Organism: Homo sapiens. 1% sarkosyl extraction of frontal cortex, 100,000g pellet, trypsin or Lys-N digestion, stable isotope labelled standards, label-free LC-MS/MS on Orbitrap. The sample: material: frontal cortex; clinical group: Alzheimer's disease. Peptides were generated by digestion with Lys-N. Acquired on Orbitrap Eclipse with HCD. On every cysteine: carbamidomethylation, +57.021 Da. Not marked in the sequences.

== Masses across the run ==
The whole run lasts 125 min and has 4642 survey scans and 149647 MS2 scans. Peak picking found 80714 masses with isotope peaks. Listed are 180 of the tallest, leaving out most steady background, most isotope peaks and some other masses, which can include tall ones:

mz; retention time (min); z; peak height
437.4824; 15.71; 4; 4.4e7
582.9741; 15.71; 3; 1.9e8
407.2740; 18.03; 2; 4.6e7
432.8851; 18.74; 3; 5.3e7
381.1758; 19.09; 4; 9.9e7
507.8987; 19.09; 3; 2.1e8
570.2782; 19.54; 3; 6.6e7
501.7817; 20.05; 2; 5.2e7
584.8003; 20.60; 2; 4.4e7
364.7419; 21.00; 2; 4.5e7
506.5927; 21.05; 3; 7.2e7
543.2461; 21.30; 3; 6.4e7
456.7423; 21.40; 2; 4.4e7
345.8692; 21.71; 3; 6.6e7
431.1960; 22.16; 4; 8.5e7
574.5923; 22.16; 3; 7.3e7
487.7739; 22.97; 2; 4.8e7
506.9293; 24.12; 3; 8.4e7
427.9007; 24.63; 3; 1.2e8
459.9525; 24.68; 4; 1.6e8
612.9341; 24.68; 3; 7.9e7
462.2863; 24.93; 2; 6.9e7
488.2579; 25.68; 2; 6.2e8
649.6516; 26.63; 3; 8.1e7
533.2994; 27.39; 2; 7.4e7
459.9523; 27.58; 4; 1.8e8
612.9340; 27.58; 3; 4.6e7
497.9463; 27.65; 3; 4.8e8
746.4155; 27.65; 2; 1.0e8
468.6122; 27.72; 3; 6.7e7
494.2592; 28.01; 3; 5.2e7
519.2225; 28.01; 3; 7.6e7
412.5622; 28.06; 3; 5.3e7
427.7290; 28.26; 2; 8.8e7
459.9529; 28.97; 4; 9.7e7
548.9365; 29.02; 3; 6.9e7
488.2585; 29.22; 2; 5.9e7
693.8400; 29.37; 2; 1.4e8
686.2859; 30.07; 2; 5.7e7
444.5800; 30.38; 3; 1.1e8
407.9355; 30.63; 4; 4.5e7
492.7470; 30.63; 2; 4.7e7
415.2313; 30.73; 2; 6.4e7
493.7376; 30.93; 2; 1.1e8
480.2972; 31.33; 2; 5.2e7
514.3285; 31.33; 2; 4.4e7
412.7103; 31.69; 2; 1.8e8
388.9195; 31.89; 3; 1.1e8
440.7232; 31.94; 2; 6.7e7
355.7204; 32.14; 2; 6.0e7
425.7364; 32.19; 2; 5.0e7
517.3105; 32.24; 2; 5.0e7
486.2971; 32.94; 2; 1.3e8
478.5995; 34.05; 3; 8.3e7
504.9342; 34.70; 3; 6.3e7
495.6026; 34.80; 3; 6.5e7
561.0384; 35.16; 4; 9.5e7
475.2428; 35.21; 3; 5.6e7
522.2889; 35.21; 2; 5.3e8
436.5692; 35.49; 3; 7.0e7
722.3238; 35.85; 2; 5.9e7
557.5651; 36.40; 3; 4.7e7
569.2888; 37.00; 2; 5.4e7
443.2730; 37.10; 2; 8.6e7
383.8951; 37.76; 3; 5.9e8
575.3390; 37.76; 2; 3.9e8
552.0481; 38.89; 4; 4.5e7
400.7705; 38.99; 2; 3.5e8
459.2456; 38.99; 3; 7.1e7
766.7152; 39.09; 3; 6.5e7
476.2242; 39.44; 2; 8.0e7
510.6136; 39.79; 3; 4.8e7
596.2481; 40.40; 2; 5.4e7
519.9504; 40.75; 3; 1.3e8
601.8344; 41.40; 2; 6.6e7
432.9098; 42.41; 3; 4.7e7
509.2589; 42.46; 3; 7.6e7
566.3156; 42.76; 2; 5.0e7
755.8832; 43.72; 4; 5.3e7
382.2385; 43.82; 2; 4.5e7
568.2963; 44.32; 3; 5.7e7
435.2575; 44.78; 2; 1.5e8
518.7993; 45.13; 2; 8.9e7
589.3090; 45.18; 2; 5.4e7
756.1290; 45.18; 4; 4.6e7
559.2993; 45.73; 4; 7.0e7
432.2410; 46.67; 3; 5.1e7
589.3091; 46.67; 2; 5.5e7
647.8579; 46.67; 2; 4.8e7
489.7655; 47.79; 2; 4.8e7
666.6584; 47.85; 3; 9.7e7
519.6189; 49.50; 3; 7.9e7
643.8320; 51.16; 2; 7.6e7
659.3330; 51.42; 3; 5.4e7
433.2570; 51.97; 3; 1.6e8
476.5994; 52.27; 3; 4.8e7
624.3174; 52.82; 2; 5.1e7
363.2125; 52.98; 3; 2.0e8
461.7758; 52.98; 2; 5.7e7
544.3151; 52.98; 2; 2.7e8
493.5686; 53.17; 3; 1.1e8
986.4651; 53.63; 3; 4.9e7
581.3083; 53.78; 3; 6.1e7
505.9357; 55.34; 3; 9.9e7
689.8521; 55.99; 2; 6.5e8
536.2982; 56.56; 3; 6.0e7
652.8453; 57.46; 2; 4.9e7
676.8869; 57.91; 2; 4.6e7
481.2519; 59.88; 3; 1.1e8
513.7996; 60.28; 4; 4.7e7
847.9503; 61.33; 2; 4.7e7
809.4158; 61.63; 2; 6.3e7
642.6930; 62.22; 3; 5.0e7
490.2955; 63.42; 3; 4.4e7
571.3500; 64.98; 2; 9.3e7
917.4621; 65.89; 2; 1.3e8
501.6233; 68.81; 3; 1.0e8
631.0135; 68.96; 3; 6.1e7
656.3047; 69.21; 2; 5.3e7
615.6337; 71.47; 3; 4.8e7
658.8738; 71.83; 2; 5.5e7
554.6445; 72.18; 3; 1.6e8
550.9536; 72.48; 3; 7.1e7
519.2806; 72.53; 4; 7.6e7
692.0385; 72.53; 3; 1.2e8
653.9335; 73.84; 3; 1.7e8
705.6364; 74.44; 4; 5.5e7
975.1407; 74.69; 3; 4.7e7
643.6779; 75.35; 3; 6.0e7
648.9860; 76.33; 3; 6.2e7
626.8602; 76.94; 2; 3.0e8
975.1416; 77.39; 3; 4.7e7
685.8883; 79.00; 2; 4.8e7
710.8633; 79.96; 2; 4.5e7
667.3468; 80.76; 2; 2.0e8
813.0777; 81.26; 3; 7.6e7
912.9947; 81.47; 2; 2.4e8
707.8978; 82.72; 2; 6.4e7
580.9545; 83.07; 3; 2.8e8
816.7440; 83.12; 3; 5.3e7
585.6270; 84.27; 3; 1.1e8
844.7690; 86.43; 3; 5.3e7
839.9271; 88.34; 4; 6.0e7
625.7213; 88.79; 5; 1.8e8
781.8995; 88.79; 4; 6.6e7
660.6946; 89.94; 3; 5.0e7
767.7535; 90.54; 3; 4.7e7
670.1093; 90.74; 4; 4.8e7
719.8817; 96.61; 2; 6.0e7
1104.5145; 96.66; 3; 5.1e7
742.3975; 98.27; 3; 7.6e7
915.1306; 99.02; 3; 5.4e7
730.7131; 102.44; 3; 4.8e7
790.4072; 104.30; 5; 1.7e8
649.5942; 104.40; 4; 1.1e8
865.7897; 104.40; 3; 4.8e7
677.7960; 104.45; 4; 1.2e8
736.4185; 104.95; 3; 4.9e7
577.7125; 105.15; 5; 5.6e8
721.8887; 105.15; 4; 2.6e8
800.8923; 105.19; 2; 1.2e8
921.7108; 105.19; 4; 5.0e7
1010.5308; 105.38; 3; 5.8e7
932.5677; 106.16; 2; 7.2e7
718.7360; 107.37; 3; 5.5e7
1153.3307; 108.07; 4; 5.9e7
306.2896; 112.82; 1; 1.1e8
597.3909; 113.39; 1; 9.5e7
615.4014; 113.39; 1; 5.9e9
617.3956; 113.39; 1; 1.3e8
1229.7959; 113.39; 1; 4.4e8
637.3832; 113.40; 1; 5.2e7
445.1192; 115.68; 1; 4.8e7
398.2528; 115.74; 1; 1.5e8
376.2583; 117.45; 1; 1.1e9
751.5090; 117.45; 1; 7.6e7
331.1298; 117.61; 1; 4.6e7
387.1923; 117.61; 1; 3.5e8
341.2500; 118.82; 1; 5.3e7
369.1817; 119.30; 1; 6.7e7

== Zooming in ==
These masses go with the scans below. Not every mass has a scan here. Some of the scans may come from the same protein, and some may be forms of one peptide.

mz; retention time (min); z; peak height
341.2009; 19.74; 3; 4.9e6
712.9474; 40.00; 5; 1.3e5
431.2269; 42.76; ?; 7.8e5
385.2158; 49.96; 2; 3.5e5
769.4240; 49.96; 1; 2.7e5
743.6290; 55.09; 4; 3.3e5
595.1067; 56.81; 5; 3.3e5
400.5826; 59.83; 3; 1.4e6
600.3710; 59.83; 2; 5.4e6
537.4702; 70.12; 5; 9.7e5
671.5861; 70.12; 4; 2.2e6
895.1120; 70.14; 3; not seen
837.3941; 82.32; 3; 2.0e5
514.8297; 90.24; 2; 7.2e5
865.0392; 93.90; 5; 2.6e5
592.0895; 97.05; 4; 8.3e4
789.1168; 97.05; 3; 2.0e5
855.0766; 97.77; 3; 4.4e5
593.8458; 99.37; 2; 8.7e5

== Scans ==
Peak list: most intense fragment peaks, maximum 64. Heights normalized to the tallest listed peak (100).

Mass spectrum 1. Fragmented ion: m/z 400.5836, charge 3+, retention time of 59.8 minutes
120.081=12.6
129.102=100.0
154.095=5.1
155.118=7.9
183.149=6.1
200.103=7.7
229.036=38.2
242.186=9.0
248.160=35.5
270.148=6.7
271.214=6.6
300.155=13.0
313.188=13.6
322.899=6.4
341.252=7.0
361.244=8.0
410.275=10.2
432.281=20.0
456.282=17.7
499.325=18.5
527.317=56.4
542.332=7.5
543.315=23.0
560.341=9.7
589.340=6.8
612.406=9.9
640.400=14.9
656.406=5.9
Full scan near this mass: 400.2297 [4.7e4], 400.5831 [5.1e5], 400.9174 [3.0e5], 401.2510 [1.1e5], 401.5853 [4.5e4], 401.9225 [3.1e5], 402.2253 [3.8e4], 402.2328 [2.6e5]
Annotated peaks: {"y2 +KT": 248.16, "y3 +I": 361.24, "y4 +A": 432.28, "y5 +Q": 560.34, "b3 +KVL": 341.25, "b4 +D": 456.28, "b5 +A": 527.32, "b6 +L": 640.40, "y5-H2O": 542.33, "y5-NH3": 543.32, "y6-NH3": 656.41, "a5": 499.33, "a6": 612.41, "internal QA": 200.10, "internal IK": 242.19, "internal LDA": 300.16, "internal ALQ": 313.19}
Possible identities:
- KVLDALQAIKT 0.99
Protein: Carbonic anhydrase 1 (CA1, P00915)

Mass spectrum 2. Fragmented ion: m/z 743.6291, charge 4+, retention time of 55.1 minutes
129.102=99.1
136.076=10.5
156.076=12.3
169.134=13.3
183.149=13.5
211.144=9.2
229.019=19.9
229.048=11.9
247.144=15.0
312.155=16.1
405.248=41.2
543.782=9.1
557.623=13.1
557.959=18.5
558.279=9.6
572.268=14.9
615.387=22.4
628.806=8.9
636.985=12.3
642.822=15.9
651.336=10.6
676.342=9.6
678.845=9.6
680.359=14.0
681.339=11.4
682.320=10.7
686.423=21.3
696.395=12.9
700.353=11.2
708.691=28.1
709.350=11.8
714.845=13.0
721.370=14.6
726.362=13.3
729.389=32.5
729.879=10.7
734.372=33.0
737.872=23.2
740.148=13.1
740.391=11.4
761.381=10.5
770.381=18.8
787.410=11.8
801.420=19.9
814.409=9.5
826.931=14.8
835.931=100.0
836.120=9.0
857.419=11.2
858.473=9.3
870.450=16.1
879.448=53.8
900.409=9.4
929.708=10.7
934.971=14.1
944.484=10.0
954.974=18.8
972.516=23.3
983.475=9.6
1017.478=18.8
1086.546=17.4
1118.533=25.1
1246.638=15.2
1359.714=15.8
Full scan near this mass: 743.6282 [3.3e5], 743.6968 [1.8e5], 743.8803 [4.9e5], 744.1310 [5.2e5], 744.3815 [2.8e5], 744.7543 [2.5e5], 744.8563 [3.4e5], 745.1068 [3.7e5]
Annotated peaks: {"y5": 572.27, "y6 +K": 700.35, "y7 +T": 801.42, "y9 +SE": 1017.48, "y10 +T": 1118.53, "y11 +K": 1246.64, "y12 +I": 1359.71, "y12 2+": 680.36, "y13 2+ +D": 737.87, "y14 2+ +V": 787.41, "y15 2+ +P": 835.93, "y15 3+": 557.62, "y16 2+ +S": 879.45, "b3 +KLY": 405.25, "b5 +PI": 615.39, "b6 +A": 686.42, "b8 +N[+0.9840]G": 858.47, "b9 +N": 972.52, "b10 +N": 1086.55, "b10 2+": 543.78, "b12 2+ +QS": 651.34, "y15-H2O 2+": 826.93, "y16-H2O 2+": 870.45, "y17-NH3 2+": 934.97, "b12-NH3 2+": 642.82, "b14-H2O 2+": 740.39, "internal PI-CO": 183.15, "internal PI": 211.14, "internal PVD": 312.16, "imm(Y)": 136.08, "y15 3+ isotope": 557.96}
Possible identities:
- KLYPIAN[+0.9840]GNNQSPVDIKTSETKHDTSL 0.95
Protein: Carbonic anhydrase 1 (CA1, P00915)

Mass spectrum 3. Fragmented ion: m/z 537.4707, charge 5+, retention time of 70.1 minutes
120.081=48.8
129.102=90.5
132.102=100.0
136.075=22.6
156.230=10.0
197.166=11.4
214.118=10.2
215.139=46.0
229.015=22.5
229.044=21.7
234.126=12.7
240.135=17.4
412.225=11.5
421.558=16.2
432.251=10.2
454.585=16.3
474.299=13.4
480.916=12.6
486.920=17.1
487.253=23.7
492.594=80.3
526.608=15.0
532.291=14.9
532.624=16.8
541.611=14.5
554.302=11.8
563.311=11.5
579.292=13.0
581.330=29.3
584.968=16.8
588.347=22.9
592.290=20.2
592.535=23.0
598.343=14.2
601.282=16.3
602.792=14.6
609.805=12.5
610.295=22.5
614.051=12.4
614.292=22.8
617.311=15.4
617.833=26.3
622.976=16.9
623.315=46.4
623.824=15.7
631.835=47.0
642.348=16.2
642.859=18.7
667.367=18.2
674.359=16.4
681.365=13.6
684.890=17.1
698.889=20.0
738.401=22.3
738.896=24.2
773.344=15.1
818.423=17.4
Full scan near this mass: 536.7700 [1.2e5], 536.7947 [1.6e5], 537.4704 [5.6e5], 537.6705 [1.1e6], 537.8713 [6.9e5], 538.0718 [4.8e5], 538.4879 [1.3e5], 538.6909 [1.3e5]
Annotated peaks: {"y1 +L": 132.10, "y4 +RSV": 474.30, "y5 +N": 588.35, "b10 2+": 563.31, "b11 2+ +H": 631.84, "b11 3+": 421.56, "b12 2+ +V": 681.37, "b12 3+": 454.59, "b13 2+ +N": 738.40, "b13 3+": 492.59, "b14 3+ +F": 541.61, "b16 3+ +ED": 622.98, "b2-H2O": 240.14, "b5-NH3": 581.33, "b10-H2O 2+": 554.30, "b11-NH3 2+": 623.32, "internal NV": 214.12, "imm(F)": 120.08}
Possible identities:
- KEIINVGHSFHVNFEDNDNRSVL 0.90
Protein: Carbonic anhydrase 1 (CA1, P00915)

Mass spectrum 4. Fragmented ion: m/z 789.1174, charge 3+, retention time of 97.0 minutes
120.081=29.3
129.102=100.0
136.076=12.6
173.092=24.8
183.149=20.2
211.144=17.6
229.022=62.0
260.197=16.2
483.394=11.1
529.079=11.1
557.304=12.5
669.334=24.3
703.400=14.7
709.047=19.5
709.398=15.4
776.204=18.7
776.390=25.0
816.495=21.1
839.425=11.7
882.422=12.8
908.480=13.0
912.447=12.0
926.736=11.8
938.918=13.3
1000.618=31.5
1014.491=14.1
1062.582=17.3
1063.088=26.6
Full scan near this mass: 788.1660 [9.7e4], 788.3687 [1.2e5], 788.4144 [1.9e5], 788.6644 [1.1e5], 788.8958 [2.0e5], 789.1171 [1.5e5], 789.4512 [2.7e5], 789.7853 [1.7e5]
Annotated peaks: {"y2 +LK": 260.20, "y7": 816.50, "y9 +AI": 1000.62, "y19 2+": 1062.58, "y1-H2O": 129.10, "y19 2+ isotope": 1063.09}
Possible identities:
- KLPIVNEDDELVAIIARTDLK 0.90
Protein: Inosine-5'-monophosphate dehydrogenase 2 (IMPDH2, P12268)

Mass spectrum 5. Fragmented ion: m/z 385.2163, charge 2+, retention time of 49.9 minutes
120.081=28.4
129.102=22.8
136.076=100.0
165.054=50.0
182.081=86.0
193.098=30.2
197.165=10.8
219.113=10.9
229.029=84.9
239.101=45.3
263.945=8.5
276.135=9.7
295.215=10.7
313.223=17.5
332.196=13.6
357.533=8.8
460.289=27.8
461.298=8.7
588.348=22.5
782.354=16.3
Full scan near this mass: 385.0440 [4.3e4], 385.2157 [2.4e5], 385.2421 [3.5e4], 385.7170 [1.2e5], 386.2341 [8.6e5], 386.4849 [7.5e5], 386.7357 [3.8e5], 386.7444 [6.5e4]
Annotated peaks: {"y1 +Y": 182.08, "y2 +G": 239.10, "b3 +KAI": 313.22, "b4 +F": 460.29, "b6 +AG": 588.35, "b3-H2O": 295.22, "internal FA": 219.11, "internal FAG": 276.14, "internal AIF": 332.20, "imm(F)": 120.08, "imm(Y)": 136.08}
Possible identities:
- KAIFAGY 0.99
Protein: Large ribosomal subunit protein eL33 (RPL35A, P18077)

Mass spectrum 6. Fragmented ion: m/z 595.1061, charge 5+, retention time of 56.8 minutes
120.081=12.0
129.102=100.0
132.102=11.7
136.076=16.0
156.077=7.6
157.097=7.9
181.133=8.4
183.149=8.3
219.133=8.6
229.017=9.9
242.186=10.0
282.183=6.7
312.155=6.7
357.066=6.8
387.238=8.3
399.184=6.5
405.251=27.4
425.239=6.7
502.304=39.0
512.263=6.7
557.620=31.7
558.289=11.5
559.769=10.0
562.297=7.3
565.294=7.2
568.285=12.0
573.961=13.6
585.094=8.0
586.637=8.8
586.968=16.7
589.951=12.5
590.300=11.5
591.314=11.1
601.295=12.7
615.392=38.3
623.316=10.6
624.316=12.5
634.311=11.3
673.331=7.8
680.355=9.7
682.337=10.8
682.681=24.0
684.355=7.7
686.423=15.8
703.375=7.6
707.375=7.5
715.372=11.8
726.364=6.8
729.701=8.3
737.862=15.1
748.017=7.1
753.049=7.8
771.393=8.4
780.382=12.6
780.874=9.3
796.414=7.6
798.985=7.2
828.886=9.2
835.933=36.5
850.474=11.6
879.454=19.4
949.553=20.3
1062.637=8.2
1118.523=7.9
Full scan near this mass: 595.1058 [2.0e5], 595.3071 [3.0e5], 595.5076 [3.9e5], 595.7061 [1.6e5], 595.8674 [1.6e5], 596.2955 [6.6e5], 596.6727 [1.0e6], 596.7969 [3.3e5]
The same neutral mass as scan 2, in a different charge state, but 2 min later. Shared peaks include scan 2's b5, b6, y10, y12 2+, y13 2+, y15 2+, y15 3+ and y16 2+.
Annotated peaks: {"y1 +L": 132.10, "y2 +S": 219.13, "y10": 1118.52, "y10 2+": 559.77, "y12 2+ +IK": 680.36, "y13 2+ +D": 737.86, "y15 2+ +PV": 835.93, "y15 3+": 557.62, "y16 2+ +S": 879.45, "y16 3+": 586.64, "b2 +KL": 242.19, "b3 +Y": 405.25, "b4 +P": 502.30, "b5 +I": 615.39, "b6 +A": 686.42, "b3-H2O": 387.24, "internal PIA": 282.18, "internal PVD": 312.16, "internal SPVD": 399.18, "internal PVDI": 425.24, "imm(Y)": 136.08, "y16 3+ isotope": 586.97}
Possible identities:
- KLYPIAN[+0.9840]GNNQSPVDIKTSETKHDTSL 0.55
- KLYPIANGNN[+0.9840]QSPVDIKTSETKHDTSL 0.15
- KLYPIANGN[+0.9840]NQSPVDIKTSETKHDTSL 0.15
Protein: Carbonic anhydrase 1 (CA1, P00915)

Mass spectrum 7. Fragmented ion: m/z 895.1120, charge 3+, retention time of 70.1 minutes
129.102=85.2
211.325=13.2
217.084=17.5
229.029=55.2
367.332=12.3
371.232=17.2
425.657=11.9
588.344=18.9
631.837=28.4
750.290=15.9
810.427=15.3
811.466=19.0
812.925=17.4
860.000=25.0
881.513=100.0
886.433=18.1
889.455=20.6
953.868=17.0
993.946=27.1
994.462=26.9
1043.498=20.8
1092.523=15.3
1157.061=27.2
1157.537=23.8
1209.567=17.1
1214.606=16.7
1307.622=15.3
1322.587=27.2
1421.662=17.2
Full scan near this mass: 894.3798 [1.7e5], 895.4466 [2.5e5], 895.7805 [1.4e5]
Annotated peaks: {"y5": 588.34, "y11": 1322.59, "y12 +V": 1421.66, "y17 2+": 993.95, "y18 2+ +V": 1043.50, "y20 2+ +IN": 1157.06, "b3 +KEI": 371.23, "b11 2+": 631.84}
Possible identities:
- KEIINVGHSFHVNFEDNDNRSVL 0.90
Protein: Carbonic anhydrase 1 (CA1, P00915)

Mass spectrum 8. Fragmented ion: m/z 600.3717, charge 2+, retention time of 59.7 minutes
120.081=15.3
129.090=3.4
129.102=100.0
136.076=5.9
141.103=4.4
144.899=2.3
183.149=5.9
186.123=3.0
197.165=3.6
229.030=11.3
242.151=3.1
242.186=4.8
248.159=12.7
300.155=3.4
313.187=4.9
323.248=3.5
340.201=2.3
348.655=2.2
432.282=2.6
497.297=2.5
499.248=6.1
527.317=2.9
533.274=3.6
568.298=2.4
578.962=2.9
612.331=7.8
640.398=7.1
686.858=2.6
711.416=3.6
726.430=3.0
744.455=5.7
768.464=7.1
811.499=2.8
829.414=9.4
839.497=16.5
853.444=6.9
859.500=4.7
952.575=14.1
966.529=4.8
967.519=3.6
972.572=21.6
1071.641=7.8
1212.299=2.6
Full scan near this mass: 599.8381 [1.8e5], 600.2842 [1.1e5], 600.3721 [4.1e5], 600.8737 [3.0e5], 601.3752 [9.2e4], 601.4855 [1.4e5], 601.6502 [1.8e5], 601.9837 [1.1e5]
Same neutral mass as scan 1, in a different charge state and at about the same time. Shared peaks include that scan's b5, b6, y2 and y4.
Annotated peaks: {"y2 +KT": 248.16, "y4 +AI": 432.28, "y7 +ALQ": 744.46, "y9 +LD": 972.57, "y10 +V": 1071.64, "b5": 527.32, "b6 +L": 640.40, "b7 +Q": 768.46, "b8 +A": 839.50, "b9 +I": 952.58, "b3-H2O": 323.25, "a8": 811.50, "internal LDA": 300.16, "internal ALQ": 313.19}
Possible identities:
- KVLDALQAIKT 0.99
Protein: Carbonic anhydrase 1 (CA1, P00915)

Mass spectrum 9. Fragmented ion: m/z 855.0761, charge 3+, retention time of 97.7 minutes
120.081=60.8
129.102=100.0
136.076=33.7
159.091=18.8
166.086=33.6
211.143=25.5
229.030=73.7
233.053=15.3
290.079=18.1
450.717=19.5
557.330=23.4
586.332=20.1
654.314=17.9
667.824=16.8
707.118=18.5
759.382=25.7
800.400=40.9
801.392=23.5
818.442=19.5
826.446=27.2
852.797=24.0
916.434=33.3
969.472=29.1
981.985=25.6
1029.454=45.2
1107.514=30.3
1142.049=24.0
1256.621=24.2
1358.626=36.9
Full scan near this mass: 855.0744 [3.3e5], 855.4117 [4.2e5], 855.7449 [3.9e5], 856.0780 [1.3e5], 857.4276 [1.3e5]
Annotated peaks: {"y1 +F": 166.09, "y6": 800.40, "b5": 557.33, "b7 +FN": 818.44, "b9 +CE": 1107.51, "b11 2+ +VT": 654.31, "imm(F)": 120.08, "imm(Y)": 136.08}
Possible identities:
- KSLDLFNCEVTNLNDYRESVF 0.90
Protein: Acidic leucine-rich nuclear phosphoprotein 32 family member B (ANP32B, Q92688)

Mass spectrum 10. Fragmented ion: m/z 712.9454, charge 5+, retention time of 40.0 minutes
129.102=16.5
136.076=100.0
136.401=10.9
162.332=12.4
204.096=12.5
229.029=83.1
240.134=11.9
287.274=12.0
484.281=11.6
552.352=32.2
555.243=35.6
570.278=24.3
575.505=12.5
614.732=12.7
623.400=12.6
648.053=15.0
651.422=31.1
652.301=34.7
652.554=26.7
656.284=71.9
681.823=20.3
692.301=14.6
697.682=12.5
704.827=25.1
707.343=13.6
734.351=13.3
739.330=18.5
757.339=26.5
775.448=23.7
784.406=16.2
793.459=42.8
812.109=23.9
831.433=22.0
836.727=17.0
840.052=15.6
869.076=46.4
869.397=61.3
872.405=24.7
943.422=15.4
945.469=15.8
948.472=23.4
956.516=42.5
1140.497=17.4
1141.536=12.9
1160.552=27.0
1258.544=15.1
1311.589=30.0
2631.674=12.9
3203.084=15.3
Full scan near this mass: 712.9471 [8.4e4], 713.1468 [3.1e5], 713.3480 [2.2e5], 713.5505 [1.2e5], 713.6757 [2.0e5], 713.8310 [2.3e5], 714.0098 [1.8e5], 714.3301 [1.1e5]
Annotated peaks: {"y2 +GQ": 204.10, "y9": 943.42, "y11 2+ +PV": 570.28, "y23 3+": 836.73, "y24 3+ +P": 869.08, "b5": 552.35, "b8 +PGS": 793.46, "b9 +Y": 956.52, "b8-H2O": 775.45, "imm(Y)": 136.08}
Possible identities:
- KLNPVPGSYPTQSCHPHLSPSHPVSQTQHASGQ 0.60
Protein: Rhomboid domain-containing protein 2 (RHBDD2, Q6NTF9), if the peptide is right

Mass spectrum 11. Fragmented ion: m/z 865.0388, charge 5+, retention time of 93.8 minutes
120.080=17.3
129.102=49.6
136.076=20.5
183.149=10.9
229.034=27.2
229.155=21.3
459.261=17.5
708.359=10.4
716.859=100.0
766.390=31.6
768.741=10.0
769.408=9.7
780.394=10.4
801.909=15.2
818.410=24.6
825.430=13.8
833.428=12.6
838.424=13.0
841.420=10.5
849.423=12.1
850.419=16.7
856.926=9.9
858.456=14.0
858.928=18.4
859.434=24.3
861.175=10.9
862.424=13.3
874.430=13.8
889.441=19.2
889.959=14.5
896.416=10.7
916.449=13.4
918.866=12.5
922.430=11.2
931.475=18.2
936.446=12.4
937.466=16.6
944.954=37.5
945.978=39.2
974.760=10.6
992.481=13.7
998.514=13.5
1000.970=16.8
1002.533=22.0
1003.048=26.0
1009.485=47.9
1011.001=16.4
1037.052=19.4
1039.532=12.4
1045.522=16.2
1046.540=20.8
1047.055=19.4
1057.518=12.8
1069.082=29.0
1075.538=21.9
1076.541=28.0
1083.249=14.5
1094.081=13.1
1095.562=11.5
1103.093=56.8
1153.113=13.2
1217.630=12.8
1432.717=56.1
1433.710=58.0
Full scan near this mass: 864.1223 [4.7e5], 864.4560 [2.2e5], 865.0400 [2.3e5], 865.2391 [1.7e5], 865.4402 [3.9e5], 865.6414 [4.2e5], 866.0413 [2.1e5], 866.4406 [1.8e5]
Annotated peaks: {"y2 +PL": 229.16, "y9": 1076.54, "y12 +PMQ": 1432.72, "y12 2+": 716.86, "y13 2+ +V": 766.39, "y14 2+ +A": 801.91, "y15 2+ +N": 858.93, "y16 2+ +D": 916.45, "y17 2+ +G": 944.95, "y18 2+ +E": 1009.49, "b8": 818.41, "b10 +EQ": 1075.54, "b16 2+": 889.44, "b18 2+ +LL": 1002.53, "b20 2+ +SN": 1103.09, "b21 3+ +V": 768.74, "y12-NH3 2+": 708.36, "y15-NH3 2+": 850.42, "y17-NH3 2+": 936.45, "y18-NH3 2+": 1000.97, "b10-H2O": 1057.52, "b19-H2O 2+": 1037.05, "b20-H2O 2+": 1094.08, "imm(F)": 120.08, "y15 2+ isotope": 859.43, "y12 isotope": 1433.71}
Possible identities:
- KESISVSSEQLAQFRSLLSNVEGDNAVPMQHNNRPTQPL 0.90
Protein: Carbonic anhydrase 1 (CA1, P00915)

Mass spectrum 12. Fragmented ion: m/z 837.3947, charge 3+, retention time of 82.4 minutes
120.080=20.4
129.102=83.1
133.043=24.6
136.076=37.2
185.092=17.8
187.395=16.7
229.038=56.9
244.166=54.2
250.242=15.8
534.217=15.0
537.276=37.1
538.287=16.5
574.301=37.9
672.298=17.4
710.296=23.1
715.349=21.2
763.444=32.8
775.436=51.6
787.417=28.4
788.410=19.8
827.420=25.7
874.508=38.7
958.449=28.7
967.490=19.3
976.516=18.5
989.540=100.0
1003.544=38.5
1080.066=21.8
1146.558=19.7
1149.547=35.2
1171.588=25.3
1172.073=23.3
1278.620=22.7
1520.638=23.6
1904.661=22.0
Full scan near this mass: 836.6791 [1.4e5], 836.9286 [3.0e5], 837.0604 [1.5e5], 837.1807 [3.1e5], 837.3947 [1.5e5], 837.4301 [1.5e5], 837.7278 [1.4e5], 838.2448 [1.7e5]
Annotated peaks: {"y5": 537.28, "y7 +LL": 763.44, "y9 +PE": 989.54, "y11 +EC": 1278.62, "b6": 715.35, "b8 +NE": 958.45, "b12": 1520.64, "b11-NH3 2+": 672.30, "imm(F)": 120.08, "imm(C(cam))": 133.04}
Possible identities:
- KCNQIANELCECPELLGSAFR isolated at M+1 0.90
Protein: Glutamate--cysteine ligase catalytic subunit (GCLC, P48506)

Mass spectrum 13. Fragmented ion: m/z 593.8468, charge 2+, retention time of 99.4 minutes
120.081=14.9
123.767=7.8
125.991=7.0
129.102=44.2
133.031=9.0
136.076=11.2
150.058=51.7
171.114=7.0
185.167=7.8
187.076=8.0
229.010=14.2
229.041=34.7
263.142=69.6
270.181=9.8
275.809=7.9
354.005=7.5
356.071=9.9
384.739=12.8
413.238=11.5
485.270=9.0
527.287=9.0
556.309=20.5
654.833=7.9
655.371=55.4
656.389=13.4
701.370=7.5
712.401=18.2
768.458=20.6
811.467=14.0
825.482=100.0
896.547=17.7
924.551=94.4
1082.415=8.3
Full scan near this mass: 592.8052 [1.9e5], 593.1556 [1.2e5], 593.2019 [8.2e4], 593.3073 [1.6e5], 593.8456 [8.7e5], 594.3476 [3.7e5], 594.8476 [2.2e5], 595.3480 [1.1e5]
Annotated peaks: {"y1 +M": 150.06, "y2 +L": 263.14, "b5": 485.27, "b6 +A": 556.31, "b7 +V": 655.37, "b8 +I": 768.46, "b8 2+": 384.74, "b9 +G": 825.48, "b10 +V": 924.55, "internal GL": 171.11, "internal VIG": 270.18}
Possible identities:
- KADGLAVIGVLM 0.99
Protein: Carbonic anhydrase 1 (CA1, P00915)

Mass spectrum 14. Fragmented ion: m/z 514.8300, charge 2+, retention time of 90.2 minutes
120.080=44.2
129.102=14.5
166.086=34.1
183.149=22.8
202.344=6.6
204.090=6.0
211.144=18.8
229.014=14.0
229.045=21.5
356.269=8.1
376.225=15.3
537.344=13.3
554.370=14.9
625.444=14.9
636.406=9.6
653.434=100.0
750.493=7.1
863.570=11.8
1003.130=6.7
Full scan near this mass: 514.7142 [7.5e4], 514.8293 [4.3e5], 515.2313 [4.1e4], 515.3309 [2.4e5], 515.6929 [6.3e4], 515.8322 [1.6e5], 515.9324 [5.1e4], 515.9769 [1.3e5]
Annotated peaks: {"y1 +F": 166.09, "y3 +PI": 376.23, "b5": 554.37, "b6 +V": 653.43, "b7 +P": 750.49, "b8 +I": 863.57, "b2-NH3": 211.14, "b5-NH3": 537.34, "b6-NH3": 636.41, "a6": 625.44, "imm(F)": 120.08}
Possible identities:
- KVVINVPIF 0.99
Protein: Glutamate--cysteine ligase catalytic subunit (GCLC, P48506)

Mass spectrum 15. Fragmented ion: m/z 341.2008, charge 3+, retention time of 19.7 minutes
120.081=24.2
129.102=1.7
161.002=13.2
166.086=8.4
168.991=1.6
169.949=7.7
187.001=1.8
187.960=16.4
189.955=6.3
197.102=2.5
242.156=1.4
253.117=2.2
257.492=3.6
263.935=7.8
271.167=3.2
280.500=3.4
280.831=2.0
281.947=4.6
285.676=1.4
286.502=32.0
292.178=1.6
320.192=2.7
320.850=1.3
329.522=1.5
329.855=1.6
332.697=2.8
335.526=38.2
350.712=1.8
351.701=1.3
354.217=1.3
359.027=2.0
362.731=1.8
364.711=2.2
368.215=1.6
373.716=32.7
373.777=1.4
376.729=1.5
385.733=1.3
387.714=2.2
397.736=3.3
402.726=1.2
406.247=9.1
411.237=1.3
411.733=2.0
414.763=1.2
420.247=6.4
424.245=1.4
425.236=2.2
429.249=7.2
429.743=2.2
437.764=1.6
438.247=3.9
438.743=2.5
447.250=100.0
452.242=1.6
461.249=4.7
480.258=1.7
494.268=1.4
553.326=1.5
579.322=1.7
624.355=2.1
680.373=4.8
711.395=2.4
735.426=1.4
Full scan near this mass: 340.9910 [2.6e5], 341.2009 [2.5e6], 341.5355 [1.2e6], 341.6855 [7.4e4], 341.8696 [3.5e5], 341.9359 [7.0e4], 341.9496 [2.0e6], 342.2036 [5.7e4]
Annotated peaks: {"y1 +F": 166.09, "y2 +S": 253.12, "y4 +RA": 480.26, "y5 +V": 579.32, "y6 +T": 680.37, "y8 2+ +GR": 447.25, "y8-H2O 2+": 438.25, "y8-NH3 2+": 438.74, "b7-NH3 2+": 376.73, "b8-NH3 2+": 420.25, "precursor-NH3 3+": 335.53, "imm(F)": 120.08}
Possible identities:
- KGRTVRASF 0.98
Protein: Carbonic anhydrase 1 (CA1, P00915)

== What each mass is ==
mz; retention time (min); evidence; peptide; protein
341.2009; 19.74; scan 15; KGRTVRASF; CA1
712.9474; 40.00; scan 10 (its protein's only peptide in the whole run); KLNPVPGSYPTQSCHPHLSPSHPVSQTQHASGQ (uncertain); RHBDD2, if the peptide is right (rests on one peptide)
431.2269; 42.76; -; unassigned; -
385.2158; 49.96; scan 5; KAIFAGY; RPL35A
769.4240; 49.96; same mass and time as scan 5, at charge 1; KAIFAGY; RPL35A
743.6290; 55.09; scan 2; KLYPIAN[+0.9840]GNNQSPVDIKTSETKHDTSL; CA1
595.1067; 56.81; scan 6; KLYPIAN[+0.9840]GNNQSPVDIKTSETKHDTSL (uncertain); CA1
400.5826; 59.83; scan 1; KVLDALQAIKT; CA1
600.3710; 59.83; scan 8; KVLDALQAIKT; CA1
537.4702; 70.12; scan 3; KEIINVGHSFHVNFEDNDNRSVL; CA1
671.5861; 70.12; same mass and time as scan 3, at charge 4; KEIINVGHSFHVNFEDNDNRSVL; CA1
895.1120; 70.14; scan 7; KEIINVGHSFHVNFEDNDNRSVL; CA1
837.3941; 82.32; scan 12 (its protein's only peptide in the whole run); KCNQIANELCECPELLGSAFR isolated at M+1; GCLC (rests on one peptide)
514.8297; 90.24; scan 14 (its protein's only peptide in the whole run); KVVINVPIF; GCLC (rests on one peptide)
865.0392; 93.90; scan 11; KESISVSSEQLAQFRSLLSNVEGDNAVPMQHNNRPTQPL; CA1
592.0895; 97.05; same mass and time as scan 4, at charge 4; KLPIVNEDDELVAIIARTDLK; IMPDH2
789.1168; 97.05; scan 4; KLPIVNEDDELVAIIARTDLK; IMPDH2
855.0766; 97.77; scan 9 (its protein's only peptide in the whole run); KSLDLFNCEVTNLNDYRESVF; ANP32B (rests on one peptide)
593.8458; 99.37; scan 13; KADGLAVIGVLM; CA1

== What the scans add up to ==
- Scans 1, 2, 3, 6, 7, 8, 11, 13 and 15: 6 peptides of Carbonic anhydrase 1 (CA1, P00915). These scans cover residues 19-45, 58-80, 138-149, 160-170 and 214-261 of its 261 residues.
- Scans 12 and 14: 2 peptides of Glutamate--cysteine ligase catalytic subunit (GCLC, P48506). These scans cover residues 200-208 and 604-624 of its 637 residues.